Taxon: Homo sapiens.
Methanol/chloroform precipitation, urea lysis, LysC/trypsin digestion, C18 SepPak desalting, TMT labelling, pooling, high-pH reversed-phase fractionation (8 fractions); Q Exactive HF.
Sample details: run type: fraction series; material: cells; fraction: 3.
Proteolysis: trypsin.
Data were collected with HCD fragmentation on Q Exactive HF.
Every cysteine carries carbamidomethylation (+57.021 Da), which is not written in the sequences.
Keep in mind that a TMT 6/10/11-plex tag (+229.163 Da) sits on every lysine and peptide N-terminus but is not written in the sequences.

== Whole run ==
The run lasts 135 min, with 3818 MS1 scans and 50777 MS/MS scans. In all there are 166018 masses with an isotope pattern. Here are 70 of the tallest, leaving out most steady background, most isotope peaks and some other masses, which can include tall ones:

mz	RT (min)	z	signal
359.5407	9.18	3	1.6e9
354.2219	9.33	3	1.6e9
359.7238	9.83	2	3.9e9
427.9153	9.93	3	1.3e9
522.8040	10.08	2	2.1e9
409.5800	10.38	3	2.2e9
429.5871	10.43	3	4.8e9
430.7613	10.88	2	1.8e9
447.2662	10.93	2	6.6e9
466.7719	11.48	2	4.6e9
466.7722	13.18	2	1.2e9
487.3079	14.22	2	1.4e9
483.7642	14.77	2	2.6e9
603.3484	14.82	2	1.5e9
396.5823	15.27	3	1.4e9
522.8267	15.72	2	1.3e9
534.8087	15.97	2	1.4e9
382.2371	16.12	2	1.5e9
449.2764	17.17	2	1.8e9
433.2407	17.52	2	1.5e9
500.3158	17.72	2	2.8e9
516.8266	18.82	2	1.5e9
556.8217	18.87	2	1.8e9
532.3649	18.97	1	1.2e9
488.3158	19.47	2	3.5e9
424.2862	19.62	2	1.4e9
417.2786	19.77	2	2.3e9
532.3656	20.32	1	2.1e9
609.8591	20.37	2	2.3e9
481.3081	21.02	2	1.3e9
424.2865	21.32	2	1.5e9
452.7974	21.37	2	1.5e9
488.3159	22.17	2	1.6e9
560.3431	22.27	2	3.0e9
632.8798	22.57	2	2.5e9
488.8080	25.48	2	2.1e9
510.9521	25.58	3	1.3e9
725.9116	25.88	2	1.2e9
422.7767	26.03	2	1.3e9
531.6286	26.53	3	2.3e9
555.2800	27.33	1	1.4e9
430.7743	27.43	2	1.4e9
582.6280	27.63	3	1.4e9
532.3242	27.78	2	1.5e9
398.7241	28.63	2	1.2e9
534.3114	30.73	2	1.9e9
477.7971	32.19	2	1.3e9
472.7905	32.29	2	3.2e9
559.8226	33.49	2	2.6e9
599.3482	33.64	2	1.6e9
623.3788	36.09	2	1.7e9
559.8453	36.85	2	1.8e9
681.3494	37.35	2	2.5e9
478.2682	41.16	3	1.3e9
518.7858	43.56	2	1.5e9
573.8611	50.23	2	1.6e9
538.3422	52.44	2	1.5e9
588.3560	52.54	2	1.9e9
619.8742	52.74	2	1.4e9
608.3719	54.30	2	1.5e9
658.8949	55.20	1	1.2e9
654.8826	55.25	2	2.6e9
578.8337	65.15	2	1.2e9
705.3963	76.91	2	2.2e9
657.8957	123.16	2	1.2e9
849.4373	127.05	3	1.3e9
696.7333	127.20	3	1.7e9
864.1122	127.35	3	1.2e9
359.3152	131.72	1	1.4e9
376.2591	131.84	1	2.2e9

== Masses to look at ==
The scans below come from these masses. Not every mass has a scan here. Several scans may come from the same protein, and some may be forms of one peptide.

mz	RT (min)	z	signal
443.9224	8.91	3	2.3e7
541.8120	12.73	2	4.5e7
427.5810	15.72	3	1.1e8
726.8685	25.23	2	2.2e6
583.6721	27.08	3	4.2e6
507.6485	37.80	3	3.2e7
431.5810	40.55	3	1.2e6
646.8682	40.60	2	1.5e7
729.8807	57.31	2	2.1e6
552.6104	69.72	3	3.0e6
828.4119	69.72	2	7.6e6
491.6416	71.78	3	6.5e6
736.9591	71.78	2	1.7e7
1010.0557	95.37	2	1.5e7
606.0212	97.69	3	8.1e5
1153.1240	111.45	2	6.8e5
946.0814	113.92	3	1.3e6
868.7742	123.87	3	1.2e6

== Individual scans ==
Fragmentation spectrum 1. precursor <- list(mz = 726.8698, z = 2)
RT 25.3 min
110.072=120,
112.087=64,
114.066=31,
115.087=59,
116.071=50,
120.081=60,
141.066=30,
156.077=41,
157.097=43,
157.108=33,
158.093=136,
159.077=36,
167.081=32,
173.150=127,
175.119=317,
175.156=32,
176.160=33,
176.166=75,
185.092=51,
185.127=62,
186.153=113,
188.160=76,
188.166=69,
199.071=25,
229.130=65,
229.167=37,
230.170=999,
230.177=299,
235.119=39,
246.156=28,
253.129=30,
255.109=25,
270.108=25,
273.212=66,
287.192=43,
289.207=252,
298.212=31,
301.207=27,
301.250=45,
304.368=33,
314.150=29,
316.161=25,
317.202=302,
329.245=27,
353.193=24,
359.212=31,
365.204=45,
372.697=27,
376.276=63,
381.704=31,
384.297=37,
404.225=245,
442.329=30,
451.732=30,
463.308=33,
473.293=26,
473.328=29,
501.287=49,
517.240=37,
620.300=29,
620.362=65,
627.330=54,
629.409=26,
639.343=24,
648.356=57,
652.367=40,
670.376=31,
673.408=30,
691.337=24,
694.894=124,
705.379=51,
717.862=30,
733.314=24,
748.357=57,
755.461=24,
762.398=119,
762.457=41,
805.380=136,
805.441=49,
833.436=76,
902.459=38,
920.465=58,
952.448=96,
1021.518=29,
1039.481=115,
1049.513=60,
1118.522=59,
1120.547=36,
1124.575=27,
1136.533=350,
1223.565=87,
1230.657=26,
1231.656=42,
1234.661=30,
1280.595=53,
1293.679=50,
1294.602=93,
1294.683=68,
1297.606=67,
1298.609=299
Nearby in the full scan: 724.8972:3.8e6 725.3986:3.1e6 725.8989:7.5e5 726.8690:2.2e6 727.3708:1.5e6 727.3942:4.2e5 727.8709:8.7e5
Proposed peptide: SPSFGGASEASAR (prob. 99%)
Source protein: Trafficking protein particle complex subunit 12 (TRAPPC12, Q8WVT3)
What each peak is: 112.09 -> R-NH3 immonium, 120.08 -> F immonium, 157.11 -> y1-H2O, 158.09 -> y1-NH3, 175.12 -> y1, 229.13 -> y2-NH3, 230.17 -> cleaved tag, 246.16 -> y2, 289.21 -> a1, 316.16 -> y3-NH3, 317.20 -> b1, 404.23 -> y4, 473.29 -> a3, 501.29 -> b3, 517.24 -> internal PSFGGA, 620.30 -> y6, 620.36 -> a4, 648.36 -> b4, 691.34 -> y7, 705.38 -> b5, 717.86 -> p-H2O++, 748.36 -> y8, 762.40 -> b6, 805.38 -> y9, 805.44 -> a7, 833.44 -> b7, 902.46 -> b8-H2O, 920.47 -> b8, 952.45 -> y10, 1021.52 -> a9, 1039.48 -> y11, 1049.51 -> b9, 1118.52 -> y12-H2O, 1120.55 -> b10, 1136.53 -> y12

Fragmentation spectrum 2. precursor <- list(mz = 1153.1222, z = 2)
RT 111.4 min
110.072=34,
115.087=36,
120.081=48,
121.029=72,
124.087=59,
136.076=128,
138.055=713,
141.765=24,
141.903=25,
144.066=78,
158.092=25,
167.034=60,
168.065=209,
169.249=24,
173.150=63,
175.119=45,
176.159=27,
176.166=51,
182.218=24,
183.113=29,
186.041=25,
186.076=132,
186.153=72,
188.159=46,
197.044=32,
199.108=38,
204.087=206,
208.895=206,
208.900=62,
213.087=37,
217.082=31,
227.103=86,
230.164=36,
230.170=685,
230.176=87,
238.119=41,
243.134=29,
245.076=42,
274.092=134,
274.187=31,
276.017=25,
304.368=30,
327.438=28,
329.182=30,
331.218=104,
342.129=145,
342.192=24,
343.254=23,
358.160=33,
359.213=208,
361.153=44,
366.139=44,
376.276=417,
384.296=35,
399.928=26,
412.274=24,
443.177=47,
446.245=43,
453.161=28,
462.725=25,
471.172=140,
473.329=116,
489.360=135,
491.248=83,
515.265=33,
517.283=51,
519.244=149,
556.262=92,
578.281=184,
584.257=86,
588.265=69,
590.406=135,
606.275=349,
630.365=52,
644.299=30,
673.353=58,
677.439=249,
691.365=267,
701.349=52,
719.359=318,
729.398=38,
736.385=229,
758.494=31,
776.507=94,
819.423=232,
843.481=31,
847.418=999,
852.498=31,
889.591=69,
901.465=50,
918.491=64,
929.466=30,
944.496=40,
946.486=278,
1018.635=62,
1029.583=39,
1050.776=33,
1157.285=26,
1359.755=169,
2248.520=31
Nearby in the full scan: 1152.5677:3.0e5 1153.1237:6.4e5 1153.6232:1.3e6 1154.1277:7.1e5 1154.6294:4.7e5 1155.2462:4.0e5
Proposed peptide: ECSLQVPEDELVSTLK (prob. 99%)
Source protein: Ubiquitin-like protein 4A (UBL4A, P11441)
What each peak is: 199.11 -> internal PE-CO, 217.08 -> internal ED-CO, 227.10 -> internal PE, 230.17 -> cleaved tag, 243.13 -> internal EL, 245.08 -> internal ED, 329.18 -> internal SLQ, 331.22 -> a1, 342.13 -> internal PED, 358.16 -> internal DEL, 359.21 -> b1, 361.15 -> internal CSL, 376.28 -> y1, 471.17 -> internal PEDE, 489.36 -> y2, 491.25 -> a2, 519.24 -> b2, 578.28 -> a3, 584.26 -> internal PEDEL, 588.27 -> b3-H2O, 590.41 -> y3, 606.28 -> b3, 677.44 -> y4, 691.37 -> a4, 701.35 -> b4-H2O, 719.36 -> b4, 758.49 -> y5-H2O, 776.51 -> y5, 819.42 -> a5, 847.42 -> b5, 889.59 -> y6, 918.49 -> a6, 929.47 -> b6-NH3, 946.49 -> b6, 1018.64 -> y7, 1359.76 -> y10

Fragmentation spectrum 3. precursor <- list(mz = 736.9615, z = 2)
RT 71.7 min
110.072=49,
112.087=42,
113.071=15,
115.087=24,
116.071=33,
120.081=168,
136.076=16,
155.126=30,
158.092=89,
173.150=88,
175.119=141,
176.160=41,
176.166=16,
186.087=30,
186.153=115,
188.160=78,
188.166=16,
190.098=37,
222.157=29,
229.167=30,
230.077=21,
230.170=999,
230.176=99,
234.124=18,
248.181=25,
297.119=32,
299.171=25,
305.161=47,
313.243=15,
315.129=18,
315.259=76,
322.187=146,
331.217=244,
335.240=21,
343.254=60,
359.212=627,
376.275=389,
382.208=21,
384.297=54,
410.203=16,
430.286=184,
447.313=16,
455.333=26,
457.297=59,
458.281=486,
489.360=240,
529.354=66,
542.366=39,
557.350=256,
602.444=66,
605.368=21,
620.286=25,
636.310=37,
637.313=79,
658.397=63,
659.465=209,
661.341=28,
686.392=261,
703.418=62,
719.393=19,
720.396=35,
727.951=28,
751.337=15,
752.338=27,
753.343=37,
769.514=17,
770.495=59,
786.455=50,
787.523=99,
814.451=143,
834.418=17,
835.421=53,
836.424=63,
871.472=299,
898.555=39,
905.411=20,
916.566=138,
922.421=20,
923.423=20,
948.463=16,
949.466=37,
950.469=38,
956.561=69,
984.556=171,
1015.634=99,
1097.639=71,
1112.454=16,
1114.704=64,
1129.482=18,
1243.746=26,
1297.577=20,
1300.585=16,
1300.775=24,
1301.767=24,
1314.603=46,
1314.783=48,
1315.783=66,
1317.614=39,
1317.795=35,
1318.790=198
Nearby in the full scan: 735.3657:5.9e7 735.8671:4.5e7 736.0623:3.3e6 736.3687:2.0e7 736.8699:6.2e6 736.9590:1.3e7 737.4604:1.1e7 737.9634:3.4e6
Proposed peptide: EVVEQGLLK (prob. 99%)
Source protein: Myb-binding protein 1A (MYBBP1A, Q9BQG0)
What each peak is: 158.09 -> internal QG-CO, 186.09 -> internal QG, 230.17 -> cleaved tag, 297.12 -> internal EQG-H2O, 299.17 -> internal QGL, 315.13 -> internal EQG, 331.22 -> a1, 359.21 -> b1, 376.28 -> y1, 430.29 -> a2, 458.28 -> b2, 489.36 -> y2, 529.35 -> a3, 557.35 -> b3, 602.44 -> y3, 658.40 -> a4, 659.47 -> y4, 686.39 -> b4, 727.95 -> p-H2O++, 770.50 -> y5-NH3, 786.46 -> a5, 787.52 -> y5, 814.45 -> b5, 871.47 -> b6, 898.56 -> y6-H2O, 916.57 -> y6, 956.56 -> a7, 984.56 -> b7, 1015.63 -> y7, 1097.64 -> b8, 1114.70 -> y8

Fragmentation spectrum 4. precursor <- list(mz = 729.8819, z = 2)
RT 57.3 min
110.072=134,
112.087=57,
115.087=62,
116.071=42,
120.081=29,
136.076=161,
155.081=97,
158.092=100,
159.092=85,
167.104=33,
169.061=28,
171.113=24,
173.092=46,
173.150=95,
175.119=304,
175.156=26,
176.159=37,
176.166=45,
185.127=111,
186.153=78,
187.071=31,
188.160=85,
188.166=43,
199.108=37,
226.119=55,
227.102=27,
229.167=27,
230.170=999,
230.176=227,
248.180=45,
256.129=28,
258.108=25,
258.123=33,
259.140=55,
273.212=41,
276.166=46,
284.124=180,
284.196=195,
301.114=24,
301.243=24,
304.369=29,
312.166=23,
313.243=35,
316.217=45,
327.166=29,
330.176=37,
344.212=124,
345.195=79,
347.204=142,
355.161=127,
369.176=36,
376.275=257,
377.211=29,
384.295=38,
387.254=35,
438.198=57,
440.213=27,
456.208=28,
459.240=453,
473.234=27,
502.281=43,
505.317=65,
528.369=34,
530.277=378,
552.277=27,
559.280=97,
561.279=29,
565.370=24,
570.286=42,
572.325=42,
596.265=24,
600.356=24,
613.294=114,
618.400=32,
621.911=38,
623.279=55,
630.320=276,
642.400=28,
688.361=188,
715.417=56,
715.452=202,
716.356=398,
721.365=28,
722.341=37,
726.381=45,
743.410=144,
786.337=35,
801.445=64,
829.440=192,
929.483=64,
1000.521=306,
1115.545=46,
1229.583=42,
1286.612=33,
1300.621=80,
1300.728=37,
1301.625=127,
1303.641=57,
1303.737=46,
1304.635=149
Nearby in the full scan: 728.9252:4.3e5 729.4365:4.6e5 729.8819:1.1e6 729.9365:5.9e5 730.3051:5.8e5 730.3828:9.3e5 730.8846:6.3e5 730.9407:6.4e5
Proposed peptide: NDAWLPGEATR (prob. 99%)
Source protein: Trafficking protein particle complex subunit 12 (TRAPPC12, Q8WVT3)
What each peak is: 112.09 -> R-NH3 immonium, 158.09 -> y1-NH3, 159.09 -> W immonium, 175.12 -> y1, 230.17 -> cleaved tag, 258.11 -> internal GEA, 259.14 -> y2-NH3, 276.17 -> y2, 284.12 -> internal PGE, 316.22 -> a1, 330.18 -> y3-NH3, 344.21 -> b1, 347.20 -> y3, 355.16 -> internal PGEA, 456.21 -> internal PGEAT, 459.24 -> b2, 502.28 -> a3, 530.28 -> b3, 613.29 -> y6-NH3, 630.32 -> y6, 688.36 -> a4, 716.36 -> b4, 721.37 -> p-NH3++, 726.38 -> y7-NH3, 743.41 -> y7, 801.45 -> a5, 829.44 -> b5, 929.48 -> y8, 1000.52 -> y9, 1115.55 -> y10

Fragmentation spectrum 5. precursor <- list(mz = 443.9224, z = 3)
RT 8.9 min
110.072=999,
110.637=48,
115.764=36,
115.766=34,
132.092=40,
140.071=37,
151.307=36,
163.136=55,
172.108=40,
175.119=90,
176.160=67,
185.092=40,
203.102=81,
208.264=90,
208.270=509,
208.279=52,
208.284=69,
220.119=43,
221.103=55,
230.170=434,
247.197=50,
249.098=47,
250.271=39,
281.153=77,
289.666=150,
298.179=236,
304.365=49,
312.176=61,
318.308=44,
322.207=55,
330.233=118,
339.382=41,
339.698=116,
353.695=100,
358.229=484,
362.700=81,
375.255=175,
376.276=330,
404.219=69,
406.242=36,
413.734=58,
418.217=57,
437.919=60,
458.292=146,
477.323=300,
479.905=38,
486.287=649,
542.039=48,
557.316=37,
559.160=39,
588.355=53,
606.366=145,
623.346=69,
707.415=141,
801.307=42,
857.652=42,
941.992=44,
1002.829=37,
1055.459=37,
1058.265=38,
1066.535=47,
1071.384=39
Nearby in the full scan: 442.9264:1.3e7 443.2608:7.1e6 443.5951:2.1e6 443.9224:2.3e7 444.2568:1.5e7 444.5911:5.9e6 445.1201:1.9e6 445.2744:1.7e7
Proposed peptide: QQHTETK (prob. 99%)
Source protein: Signal transducing adapter molecule 2 (STAM2, O75886)
What each peak is: 110.07 -> H immonium, 230.17 -> cleaved tag, 312.18 -> b3++, 330.23 -> a1, 353.70 -> b4-H2O++, 358.23 -> b1, 362.70 -> b4++, 376.28 -> y1, 413.73 -> y5-H2O++, 418.22 -> b5-H2O++, 437.92 -> p-H2O+++, 458.29 -> a2, 477.32 -> y2, 486.29 -> b2, 588.36 -> y3-H2O, 606.37 -> y3, 623.35 -> b3, 707.42 -> y4

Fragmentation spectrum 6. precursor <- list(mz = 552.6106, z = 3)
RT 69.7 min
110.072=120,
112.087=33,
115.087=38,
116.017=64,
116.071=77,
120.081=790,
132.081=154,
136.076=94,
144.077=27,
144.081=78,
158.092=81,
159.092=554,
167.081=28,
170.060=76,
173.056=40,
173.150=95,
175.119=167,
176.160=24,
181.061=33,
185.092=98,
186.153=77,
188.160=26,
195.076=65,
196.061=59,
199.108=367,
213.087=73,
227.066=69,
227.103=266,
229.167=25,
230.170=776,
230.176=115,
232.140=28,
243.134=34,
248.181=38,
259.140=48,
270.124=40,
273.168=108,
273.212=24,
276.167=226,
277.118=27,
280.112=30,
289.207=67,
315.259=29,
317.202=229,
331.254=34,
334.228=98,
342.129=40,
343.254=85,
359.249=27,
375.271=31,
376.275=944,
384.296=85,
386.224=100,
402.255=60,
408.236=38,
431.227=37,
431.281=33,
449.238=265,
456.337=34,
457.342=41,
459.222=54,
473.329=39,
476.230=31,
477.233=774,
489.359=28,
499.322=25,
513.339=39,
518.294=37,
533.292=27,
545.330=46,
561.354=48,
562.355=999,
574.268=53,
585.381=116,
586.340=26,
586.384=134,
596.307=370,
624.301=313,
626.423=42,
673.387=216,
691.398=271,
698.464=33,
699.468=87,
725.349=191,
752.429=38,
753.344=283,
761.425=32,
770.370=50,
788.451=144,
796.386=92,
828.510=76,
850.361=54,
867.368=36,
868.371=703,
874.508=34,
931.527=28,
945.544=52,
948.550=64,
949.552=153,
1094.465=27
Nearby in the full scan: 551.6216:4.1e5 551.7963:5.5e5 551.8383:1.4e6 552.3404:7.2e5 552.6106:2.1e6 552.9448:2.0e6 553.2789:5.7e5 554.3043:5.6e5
Proposed peptide: SCFEDPEWK (prob. 99%)
Source protein: Myb-binding protein 1A (MYBBP1A, Q9BQG0)
What each peak is: 120.08 -> F immonium, 159.09 -> W immonium, 185.09 -> internal DP-CO, 199.11 -> internal PE-CO, 213.09 -> internal DP, 227.10 -> internal PE, 230.17 -> cleaved tag, 273.17 -> y2-NH3++, 277.12 -> internal FE, 289.21 -> a1, 317.20 -> b1, 342.13 -> internal EDP, 359.25 -> y1-NH3, 376.28 -> y1, 449.24 -> a2, 459.22 -> b2-H2O, 477.23 -> b2, 545.33 -> y2-NH3, 562.36 -> y2, 596.31 -> a3, 624.30 -> b3, 673.39 -> y3-H2O, 691.40 -> y3, 725.35 -> a4, 753.34 -> b4, 788.45 -> y4, 850.36 -> b5-H2O, 868.37 -> b5, 1094.47 -> b7

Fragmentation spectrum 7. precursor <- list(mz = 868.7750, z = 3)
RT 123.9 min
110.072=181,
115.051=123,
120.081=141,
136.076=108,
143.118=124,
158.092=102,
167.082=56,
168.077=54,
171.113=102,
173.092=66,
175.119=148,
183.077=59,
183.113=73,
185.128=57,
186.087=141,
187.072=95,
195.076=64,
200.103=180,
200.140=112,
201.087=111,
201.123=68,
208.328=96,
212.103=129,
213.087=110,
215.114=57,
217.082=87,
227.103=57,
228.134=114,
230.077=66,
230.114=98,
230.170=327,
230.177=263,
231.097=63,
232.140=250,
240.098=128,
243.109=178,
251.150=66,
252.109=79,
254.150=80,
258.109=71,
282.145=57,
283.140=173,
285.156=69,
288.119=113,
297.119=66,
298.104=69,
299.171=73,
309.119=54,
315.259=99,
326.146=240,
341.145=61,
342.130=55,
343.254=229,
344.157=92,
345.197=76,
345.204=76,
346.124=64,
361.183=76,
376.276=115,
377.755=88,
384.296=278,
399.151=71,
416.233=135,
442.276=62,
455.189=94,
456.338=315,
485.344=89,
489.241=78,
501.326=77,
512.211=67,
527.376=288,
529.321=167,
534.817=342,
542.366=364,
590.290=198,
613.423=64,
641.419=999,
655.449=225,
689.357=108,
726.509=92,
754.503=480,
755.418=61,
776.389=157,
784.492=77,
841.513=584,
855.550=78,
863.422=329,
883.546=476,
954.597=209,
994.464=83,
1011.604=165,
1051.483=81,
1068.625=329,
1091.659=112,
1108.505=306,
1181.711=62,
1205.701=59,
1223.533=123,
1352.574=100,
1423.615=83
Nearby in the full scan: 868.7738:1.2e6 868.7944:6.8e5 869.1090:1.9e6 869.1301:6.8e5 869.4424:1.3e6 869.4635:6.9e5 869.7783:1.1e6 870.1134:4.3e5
Proposed peptide: ILANLEQGLAEDGGMSSVTQEGR (prob. 99%)
Source protein: Trafficking protein particle complex subunit 12 (TRAPPC12, Q8WVT3)
What each peak is: 115.05 -> internal GG, 143.12 -> internal GL-CO, 158.09 -> y1-NH3, 171.11 -> internal GL, 173.09 -> internal AE-CO, 175.12 -> y1, 183.08 -> internal AE-H2O, 183.11 -> internal VT-H2O, 185.13 -> internal LA, 186.09 -> internal AN, 187.07 -> internal EG, 200.14 -> internal NL-CO, 201.09 -> internal AE, 201.12 -> internal VT, 212.10 -> internal TQ-H2O, 215.11 -> y2-NH3, 228.13 -> internal NL, 230.08 -> internal DGG, 230.11 -> internal TQ, 230.17 -> cleaved tag, 232.14 -> y2, 240.10 -> internal EQ-H2O, 258.11 -> internal EQ, 299.17 -> internal LAN, 315.26 -> a1, 343.25 -> b1, 344.16 -> y3-NH3, 361.18 -> y3, 456.34 -> b2, 489.24 -> y4, 527.38 -> b3, 590.29 -> y5, 613.42 -> a4, 641.42 -> b4, 689.36 -> y6, 726.51 -> a5, 754.50 -> b5, 776.39 -> y7, 855.55 -> a6, 863.42 -> y8, 883.55 -> b6, 994.46 -> y9, 1011.60 -> b7, 1051.48 -> y10, 1068.63 -> b8, 1108.51 -> y11, 1181.71 -> b9, 1223.53 -> y12, 1352.57 -> y13, 1423.62 -> y14

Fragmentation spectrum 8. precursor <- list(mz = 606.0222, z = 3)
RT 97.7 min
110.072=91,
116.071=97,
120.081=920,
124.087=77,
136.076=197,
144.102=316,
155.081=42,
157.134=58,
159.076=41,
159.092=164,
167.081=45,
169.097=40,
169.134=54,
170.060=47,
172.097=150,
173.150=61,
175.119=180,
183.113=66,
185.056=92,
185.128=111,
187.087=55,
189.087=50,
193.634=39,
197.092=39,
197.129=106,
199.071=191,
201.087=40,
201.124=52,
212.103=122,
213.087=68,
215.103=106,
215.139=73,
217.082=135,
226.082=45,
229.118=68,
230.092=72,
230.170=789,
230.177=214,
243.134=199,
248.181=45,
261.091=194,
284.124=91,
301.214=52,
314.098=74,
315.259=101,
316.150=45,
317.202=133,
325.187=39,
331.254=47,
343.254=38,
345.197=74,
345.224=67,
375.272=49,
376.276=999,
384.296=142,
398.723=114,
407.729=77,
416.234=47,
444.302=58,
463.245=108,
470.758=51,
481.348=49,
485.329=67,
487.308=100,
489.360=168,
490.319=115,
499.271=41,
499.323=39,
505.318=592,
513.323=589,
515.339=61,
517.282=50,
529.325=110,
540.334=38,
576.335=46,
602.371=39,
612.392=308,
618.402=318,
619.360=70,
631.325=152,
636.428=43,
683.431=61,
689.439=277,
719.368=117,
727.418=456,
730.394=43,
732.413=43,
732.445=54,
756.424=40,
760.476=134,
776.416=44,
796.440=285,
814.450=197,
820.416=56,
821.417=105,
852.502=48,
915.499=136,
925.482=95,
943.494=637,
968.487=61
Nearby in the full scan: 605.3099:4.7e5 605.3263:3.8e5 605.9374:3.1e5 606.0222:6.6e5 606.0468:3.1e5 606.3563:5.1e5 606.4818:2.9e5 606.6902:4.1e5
Proposed peptide: SPVVDSELAALEK (prob. 99%)
Source protein: Beta-1,4 N-acetylgalactosaminyltransferase 2 (B4GALNT2, Q8NHY0)
What each peak is: 230.17 -> cleaved tag, 317.20 -> b1, 345.22 -> y4++, 376.28 -> y1, 485.33 -> a3, 487.31 -> y2-H2O, 505.32 -> y2, 513.32 -> b3, 612.39 -> b4, 618.40 -> y3, 689.44 -> y4, 727.42 -> b5, 760.48 -> y5, 796.44 -> b6-H2O, 814.45 -> b6, 915.50 -> a7, 925.48 -> b7-H2O, 943.49 -> b7

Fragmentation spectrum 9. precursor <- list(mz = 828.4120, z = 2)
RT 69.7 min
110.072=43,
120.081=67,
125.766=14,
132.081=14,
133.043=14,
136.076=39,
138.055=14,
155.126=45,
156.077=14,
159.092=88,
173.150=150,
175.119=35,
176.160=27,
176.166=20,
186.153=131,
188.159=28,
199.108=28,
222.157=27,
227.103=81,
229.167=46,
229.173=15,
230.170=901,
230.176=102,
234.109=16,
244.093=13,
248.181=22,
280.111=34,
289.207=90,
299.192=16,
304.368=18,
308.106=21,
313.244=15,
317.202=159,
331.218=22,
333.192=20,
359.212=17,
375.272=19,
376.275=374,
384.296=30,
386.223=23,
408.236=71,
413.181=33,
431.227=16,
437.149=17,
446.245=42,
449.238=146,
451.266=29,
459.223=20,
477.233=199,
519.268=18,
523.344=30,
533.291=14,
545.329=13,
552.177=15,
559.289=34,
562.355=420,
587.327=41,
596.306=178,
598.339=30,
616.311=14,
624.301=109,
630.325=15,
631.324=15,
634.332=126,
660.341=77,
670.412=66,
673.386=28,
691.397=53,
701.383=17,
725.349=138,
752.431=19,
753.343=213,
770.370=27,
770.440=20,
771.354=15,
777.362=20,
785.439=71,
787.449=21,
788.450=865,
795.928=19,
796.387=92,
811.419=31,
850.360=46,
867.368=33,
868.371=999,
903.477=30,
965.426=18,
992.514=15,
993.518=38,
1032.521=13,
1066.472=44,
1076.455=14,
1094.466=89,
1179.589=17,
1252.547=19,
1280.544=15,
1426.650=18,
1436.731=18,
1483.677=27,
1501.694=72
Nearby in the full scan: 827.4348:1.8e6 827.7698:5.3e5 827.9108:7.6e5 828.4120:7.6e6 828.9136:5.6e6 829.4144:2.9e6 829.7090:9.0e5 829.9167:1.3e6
Same neutral mass as scan 6, in a different charge state and at about the same time. Shared peaks include that scan's b3, b4, b5, b7, y1, y2, y3 and y4.
Proposed peptide: SCFEDPEWK (prob. 99%)
Source protein: Myb-binding protein 1A (MYBBP1A, Q9BQG0)
What each peak is: 120.08 -> F immonium, 133.04 -> C(cam) immonium, 159.09 -> W immonium, 199.11 -> internal PE-CO, 227.10 -> internal PE, 230.17 -> cleaved tag, 280.11 -> internal CF-CO, 289.21 -> a1, 308.11 -> internal CF, 317.20 -> b1, 376.28 -> y1, 413.18 -> internal PEW, 437.15 -> internal CFE, 449.24 -> a2, 459.22 -> b2-H2O, 477.23 -> b2, 545.33 -> y2-NH3, 552.18 -> internal CFED, 562.36 -> y2, 596.31 -> a3, 624.30 -> b3, 673.39 -> y3-H2O, 691.40 -> y3, 725.35 -> a4, 753.34 -> b4, 770.44 -> y4-H2O, 788.45 -> y4, 850.36 -> b5-H2O, 868.37 -> b5, 903.48 -> y5, 965.43 -> b6, 1032.52 -> y6, 1066.47 -> a7, 1076.46 -> b7-H2O, 1094.47 -> b7, 1179.59 -> y7, 1252.55 -> a8, 1280.54 -> b8

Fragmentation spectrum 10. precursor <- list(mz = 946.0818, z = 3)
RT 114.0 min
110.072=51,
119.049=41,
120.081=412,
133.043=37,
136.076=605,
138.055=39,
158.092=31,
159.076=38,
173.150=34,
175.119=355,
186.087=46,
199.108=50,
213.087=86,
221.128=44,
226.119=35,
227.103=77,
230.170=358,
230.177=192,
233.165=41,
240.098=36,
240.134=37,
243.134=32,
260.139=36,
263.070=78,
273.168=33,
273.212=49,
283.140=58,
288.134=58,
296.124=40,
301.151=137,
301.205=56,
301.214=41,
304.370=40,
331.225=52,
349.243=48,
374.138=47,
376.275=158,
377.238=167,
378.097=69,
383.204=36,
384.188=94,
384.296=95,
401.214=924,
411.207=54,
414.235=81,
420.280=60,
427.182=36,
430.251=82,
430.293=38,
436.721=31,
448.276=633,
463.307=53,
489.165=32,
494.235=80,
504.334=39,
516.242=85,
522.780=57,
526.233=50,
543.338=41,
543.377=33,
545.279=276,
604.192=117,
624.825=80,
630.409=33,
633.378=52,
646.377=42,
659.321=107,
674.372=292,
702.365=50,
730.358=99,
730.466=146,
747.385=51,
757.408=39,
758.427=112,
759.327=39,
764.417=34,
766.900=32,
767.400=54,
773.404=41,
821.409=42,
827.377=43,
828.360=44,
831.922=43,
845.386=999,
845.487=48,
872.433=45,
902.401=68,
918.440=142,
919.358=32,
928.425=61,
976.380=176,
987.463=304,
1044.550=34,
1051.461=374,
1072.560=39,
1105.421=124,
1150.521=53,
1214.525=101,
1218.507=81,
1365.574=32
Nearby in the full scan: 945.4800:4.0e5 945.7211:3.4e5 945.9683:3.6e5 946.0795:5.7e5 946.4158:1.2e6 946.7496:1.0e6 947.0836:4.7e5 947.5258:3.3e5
Proposed peptide: FAPEM(+15.99)DDYVGTFLEGCQDDPER (prob. 99%)
Source protein: Myb-binding protein 1A (MYBBP1A, Q9BQG0)
What each peak is: 120.08 -> F immonium, 133.04 -> C(cam) immonium, 136.08 -> Y immonium, 158.09 -> y1-NH3, 159.08 -> internal GT, 175.12 -> y1, 199.11 -> internal PE-CO, 213.09 -> internal DP, 227.10 -> internal PE, 230.17 -> cleaved tag, 243.13 -> internal LE, 263.07 -> internal M(+15.99)D, 349.24 -> a1, 374.14 -> internal PEM(+15.99), 377.24 -> b1, 378.10 -> internal M(+15.99)DD, 383.20 -> y3-H2O, 384.19 -> y3-NH3, 401.21 -> y3, 420.28 -> a2, 448.28 -> b2, 489.17 -> internal PEM(+15.99)D, 516.24 -> y4, 604.19 -> internal PEM(+15.99)DD, 646.38 -> a4, 674.37 -> b4, 757.41 -> b5-CH4SO, 759.33 -> y6, 821.41 -> b5, 872.43 -> b6-CH4SO, 919.36 -> y7, 976.38 -> y8, 987.46 -> b7-CH4SO, 1051.46 -> b7, 1105.42 -> y9, 1150.52 -> b8-CH4SO, 1214.53 -> b8, 1218.51 -> y10, 1365.57 -> y11

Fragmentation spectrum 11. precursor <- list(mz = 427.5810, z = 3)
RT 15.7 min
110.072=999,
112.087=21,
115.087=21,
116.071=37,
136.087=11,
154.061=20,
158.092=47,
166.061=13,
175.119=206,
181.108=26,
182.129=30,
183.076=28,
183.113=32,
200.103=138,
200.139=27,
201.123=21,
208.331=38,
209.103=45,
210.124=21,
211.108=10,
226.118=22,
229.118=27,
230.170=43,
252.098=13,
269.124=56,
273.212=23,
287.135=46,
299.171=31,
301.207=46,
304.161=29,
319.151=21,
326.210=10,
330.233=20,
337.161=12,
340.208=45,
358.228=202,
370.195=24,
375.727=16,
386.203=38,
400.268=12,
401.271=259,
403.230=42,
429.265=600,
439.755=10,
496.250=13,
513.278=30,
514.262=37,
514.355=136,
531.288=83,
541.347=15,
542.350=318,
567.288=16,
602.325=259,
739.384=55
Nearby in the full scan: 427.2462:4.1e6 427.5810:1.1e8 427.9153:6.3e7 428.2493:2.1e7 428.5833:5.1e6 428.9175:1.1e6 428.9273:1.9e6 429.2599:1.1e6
Proposed peptide: AGALHAQVER (prob. 99%)
Source protein: Myb-binding protein 1A (MYBBP1A, Q9BQG0)
What each peak is: 110.07 -> H immonium, 112.09 -> R-NH3 immonium, 158.09 -> y1-NH3, 175.12 -> y1, 181.11 -> internal HA-CO, 200.10 -> internal AQ, 201.12 -> internal VE-CO, 209.10 -> internal HA, 211.11 -> internal VE-H2O, 229.12 -> internal VE, 230.17 -> cleaved tag, 273.21 -> a1, 287.14 -> y2-NH3, 299.17 -> internal AQV, 301.21 -> b1, 304.16 -> y2, 330.23 -> a2, 337.16 -> internal HAQ, 340.21 -> b5++, 358.23 -> b2, 370.20 -> y6++, 375.73 -> b6++, 386.20 -> y3-NH3, 401.27 -> a3, 403.23 -> y3, 429.27 -> b3, 439.76 -> b7++, 513.28 -> y4-H2O, 514.26 -> y4-NH3, 514.36 -> a4, 531.29 -> y4, 542.35 -> b4, 602.33 -> y5, 739.38 -> y6

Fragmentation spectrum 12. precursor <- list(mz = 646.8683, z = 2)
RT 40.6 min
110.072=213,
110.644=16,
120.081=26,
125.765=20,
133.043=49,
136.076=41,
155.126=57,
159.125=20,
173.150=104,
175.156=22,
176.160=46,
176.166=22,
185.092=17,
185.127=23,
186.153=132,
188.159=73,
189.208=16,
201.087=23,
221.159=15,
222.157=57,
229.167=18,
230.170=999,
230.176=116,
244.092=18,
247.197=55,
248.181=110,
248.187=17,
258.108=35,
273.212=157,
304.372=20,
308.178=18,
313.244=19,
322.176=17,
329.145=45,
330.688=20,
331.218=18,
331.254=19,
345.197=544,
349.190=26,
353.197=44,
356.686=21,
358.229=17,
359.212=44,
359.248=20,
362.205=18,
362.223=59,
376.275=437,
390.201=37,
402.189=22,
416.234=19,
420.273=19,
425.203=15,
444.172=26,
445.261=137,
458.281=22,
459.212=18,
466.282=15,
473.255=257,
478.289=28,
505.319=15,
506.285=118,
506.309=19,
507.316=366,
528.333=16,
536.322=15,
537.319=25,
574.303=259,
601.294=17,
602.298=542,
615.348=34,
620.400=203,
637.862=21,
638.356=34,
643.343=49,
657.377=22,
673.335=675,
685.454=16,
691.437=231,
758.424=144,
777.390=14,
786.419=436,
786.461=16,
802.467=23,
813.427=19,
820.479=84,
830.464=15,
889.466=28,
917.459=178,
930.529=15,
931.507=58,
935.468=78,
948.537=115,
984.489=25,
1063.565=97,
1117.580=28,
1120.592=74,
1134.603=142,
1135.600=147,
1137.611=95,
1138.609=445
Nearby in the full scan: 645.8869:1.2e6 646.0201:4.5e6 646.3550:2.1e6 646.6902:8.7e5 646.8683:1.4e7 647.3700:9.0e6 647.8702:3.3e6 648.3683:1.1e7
Proposed peptide: DQEALMK (prob. 99%)
Source protein: Myb-binding protein 1A (MYBBP1A, Q9BQG0)
What each peak is: 185.13 -> internal AL, 201.09 -> internal EA, 230.17 -> cleaved tag, 258.11 -> internal QE, 329.15 -> internal QEA, 345.20 -> b1, 359.25 -> y1-NH3, 376.28 -> y1, 445.26 -> a2, 473.26 -> b2, 507.32 -> y2, 574.30 -> a3, 602.30 -> b3, 620.40 -> y3, 637.86 -> p-H2O++, 638.36 -> p-NH3++, 673.34 -> b4, 691.44 -> y4, 758.42 -> a5, 786.42 -> b5, 802.47 -> y5-H2O, 820.48 -> y5, 889.47 -> a6, 917.46 -> b6, 930.53 -> y6-H2O, 931.51 -> y6-NH3, 948.54 -> y6

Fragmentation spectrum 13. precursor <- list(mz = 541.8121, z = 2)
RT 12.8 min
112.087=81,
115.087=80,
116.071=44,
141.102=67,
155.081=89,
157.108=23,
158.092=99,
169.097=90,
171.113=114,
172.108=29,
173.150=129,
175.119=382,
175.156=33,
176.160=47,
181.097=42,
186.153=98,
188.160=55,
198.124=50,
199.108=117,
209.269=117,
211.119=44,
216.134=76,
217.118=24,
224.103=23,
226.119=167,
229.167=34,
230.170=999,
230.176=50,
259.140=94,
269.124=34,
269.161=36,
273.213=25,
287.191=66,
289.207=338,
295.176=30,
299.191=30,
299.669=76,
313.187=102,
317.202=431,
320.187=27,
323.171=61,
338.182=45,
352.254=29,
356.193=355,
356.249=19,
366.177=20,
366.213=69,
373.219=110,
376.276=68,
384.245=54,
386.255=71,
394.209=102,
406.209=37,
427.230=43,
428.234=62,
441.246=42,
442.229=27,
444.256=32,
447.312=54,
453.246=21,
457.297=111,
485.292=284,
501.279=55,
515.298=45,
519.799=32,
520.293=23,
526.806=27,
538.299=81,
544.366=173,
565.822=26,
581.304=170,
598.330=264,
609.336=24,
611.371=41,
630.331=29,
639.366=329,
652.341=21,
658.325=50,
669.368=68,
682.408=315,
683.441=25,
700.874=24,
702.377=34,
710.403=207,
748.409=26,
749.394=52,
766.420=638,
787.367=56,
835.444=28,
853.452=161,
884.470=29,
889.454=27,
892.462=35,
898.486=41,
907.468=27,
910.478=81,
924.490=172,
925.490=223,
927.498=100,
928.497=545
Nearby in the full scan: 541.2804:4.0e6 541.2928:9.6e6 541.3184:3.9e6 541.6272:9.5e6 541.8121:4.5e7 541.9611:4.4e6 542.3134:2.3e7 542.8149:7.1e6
Proposed peptide: SPAPGAPTR (prob. 99%)
Source protein: Myb-binding protein 1A (MYBBP1A, Q9BQG0)
What each peak is: 112.09 -> R-NH3 immonium, 141.10 -> internal PA-CO, 155.08 -> internal PG, 157.11 -> y1-H2O, 158.09 -> y1-NH3, 169.10 -> internal PA, 171.11 -> internal PT-CO, 175.12 -> y1, 181.10 -> internal PT-H2O, 199.11 -> internal PT, 226.12 -> internal APG, 230.17 -> cleaved tag, 259.14 -> y2-NH3, 289.21 -> a1, 299.67 -> y6++, 317.20 -> b1, 323.17 -> internal PAPG, 356.19 -> y3-NH3, 373.22 -> y3, 394.21 -> internal PAPGA, 427.23 -> y4-NH3, 444.26 -> y4, 457.30 -> a3, 485.29 -> b3, 501.28 -> y5, 581.30 -> y6-NH3, 598.33 -> y6, 611.37 -> a5, 639.37 -> b5, 652.34 -> y7-NH3, 669.37 -> y7, 682.41 -> a6, 710.40 -> b6, 748.41 -> y8-H2O, 749.39 -> y8-NH3, 766.42 -> y8

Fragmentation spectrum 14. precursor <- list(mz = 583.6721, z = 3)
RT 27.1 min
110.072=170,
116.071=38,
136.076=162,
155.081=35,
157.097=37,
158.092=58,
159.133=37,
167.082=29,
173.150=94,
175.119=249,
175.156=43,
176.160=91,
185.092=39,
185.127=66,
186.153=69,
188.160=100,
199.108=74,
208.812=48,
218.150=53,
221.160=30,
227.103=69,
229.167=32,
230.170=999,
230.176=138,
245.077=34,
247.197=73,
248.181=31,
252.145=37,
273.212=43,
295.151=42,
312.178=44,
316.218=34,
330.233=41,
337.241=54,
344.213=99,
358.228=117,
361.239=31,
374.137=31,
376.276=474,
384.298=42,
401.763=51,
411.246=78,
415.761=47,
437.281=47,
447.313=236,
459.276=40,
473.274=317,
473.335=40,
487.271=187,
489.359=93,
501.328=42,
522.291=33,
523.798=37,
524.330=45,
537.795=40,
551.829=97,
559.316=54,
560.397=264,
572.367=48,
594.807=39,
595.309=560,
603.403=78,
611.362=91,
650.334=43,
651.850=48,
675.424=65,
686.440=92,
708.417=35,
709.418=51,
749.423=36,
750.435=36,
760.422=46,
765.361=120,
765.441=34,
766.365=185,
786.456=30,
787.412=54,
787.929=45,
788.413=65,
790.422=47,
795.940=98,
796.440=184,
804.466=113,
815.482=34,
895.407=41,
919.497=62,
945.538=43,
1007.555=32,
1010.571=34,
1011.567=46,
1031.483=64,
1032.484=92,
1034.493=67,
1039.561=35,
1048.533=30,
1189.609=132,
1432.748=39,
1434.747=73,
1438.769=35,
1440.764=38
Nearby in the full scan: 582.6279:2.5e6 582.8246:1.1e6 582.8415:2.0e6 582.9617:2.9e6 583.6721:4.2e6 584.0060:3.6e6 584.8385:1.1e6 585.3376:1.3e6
Proposed peptide: NKEDEDIAK (prob. 99%)
Source protein: Signal transducing adapter molecule 2 (STAM2, O75886)
What each peak is: 230.17 -> cleaved tag, 316.22 -> a1, 344.21 -> b1, 376.28 -> y1, 415.76 -> b3++, 447.31 -> y2, 473.27 -> b4++, 537.80 -> b5++, 560.40 -> y3, 595.31 -> b6++, 651.85 -> b7++, 675.42 -> y4, 786.46 -> y5-H2O, 804.47 -> y5, 919.50 -> y6, 945.54 -> b4, 1048.53 -> y7, 1189.61 -> b6
Looks chimeric with: QEYDESGPSIVHR, charge 3, m/z 582.63; its peaks: 175.12 -> y1, 312.18 -> y2, 411.25 -> y3, 487.27 -> b2, 524.33 -> y4, 611.36 -> y5, 650.33 -> b3, 708.42 -> y6, 765.36 -> b4, 765.44 -> y7

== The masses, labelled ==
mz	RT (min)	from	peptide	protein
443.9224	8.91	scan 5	QQHTETK	STAM2
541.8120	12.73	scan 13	SPAPGAPTR	MYBBP1A
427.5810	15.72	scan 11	AGALHAQVER	MYBBP1A
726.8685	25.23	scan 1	SPSFGGASEASAR	TRAPPC12
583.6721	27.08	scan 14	NKEDEDIAK	STAM2
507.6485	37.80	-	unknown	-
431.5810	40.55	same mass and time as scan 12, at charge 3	DQEALMK	MYBBP1A
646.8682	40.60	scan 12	DQEALMK	MYBBP1A
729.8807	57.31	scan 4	NDAWLPGEATR	TRAPPC12
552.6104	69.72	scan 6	SCFEDPEWK	MYBBP1A
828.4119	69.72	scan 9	SCFEDPEWK	MYBBP1A
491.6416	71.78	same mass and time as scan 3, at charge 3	EVVEQGLLK	MYBBP1A
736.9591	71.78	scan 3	EVVEQGLLK	MYBBP1A
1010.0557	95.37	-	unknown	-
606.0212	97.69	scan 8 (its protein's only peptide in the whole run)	SPVVDSELAALEK	B4GALNT2 (rests on one peptide)
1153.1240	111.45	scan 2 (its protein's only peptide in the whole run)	ECSLQVPEDELVSTLK	UBL4A (rests on one peptide)
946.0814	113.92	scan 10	FAPEM(+15.99)DDYVGTFLEGCQDDPER	MYBBP1A
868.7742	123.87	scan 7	ILANLEQGLAEDGGMSSVTQEGR	TRAPPC12

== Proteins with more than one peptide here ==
- Scans 1, 4 and 7: 3 peptides of Trafficking protein particle complex subunit 12 (TRAPPC12, Q8WVT3). These scans cover residues 182-194, 307-317 and 511-533 of its 735 residues.
- Scans 3, 6, 9, 10, 11, 12 and 13: 6 peptides of Myb-binding protein 1A (MYBBP1A, Q9BQG0). These scans cover residues 152-158, 287-295, 348-369, 897-906, 1045-1053 and 1232-1240 of its 1328 residues.
- Scans 5 and 14: 2 peptides of Signal transducing adapter molecule 2 (STAM2, O75886). These scans cover residues 164-172 and 183-189 of its 525 residues.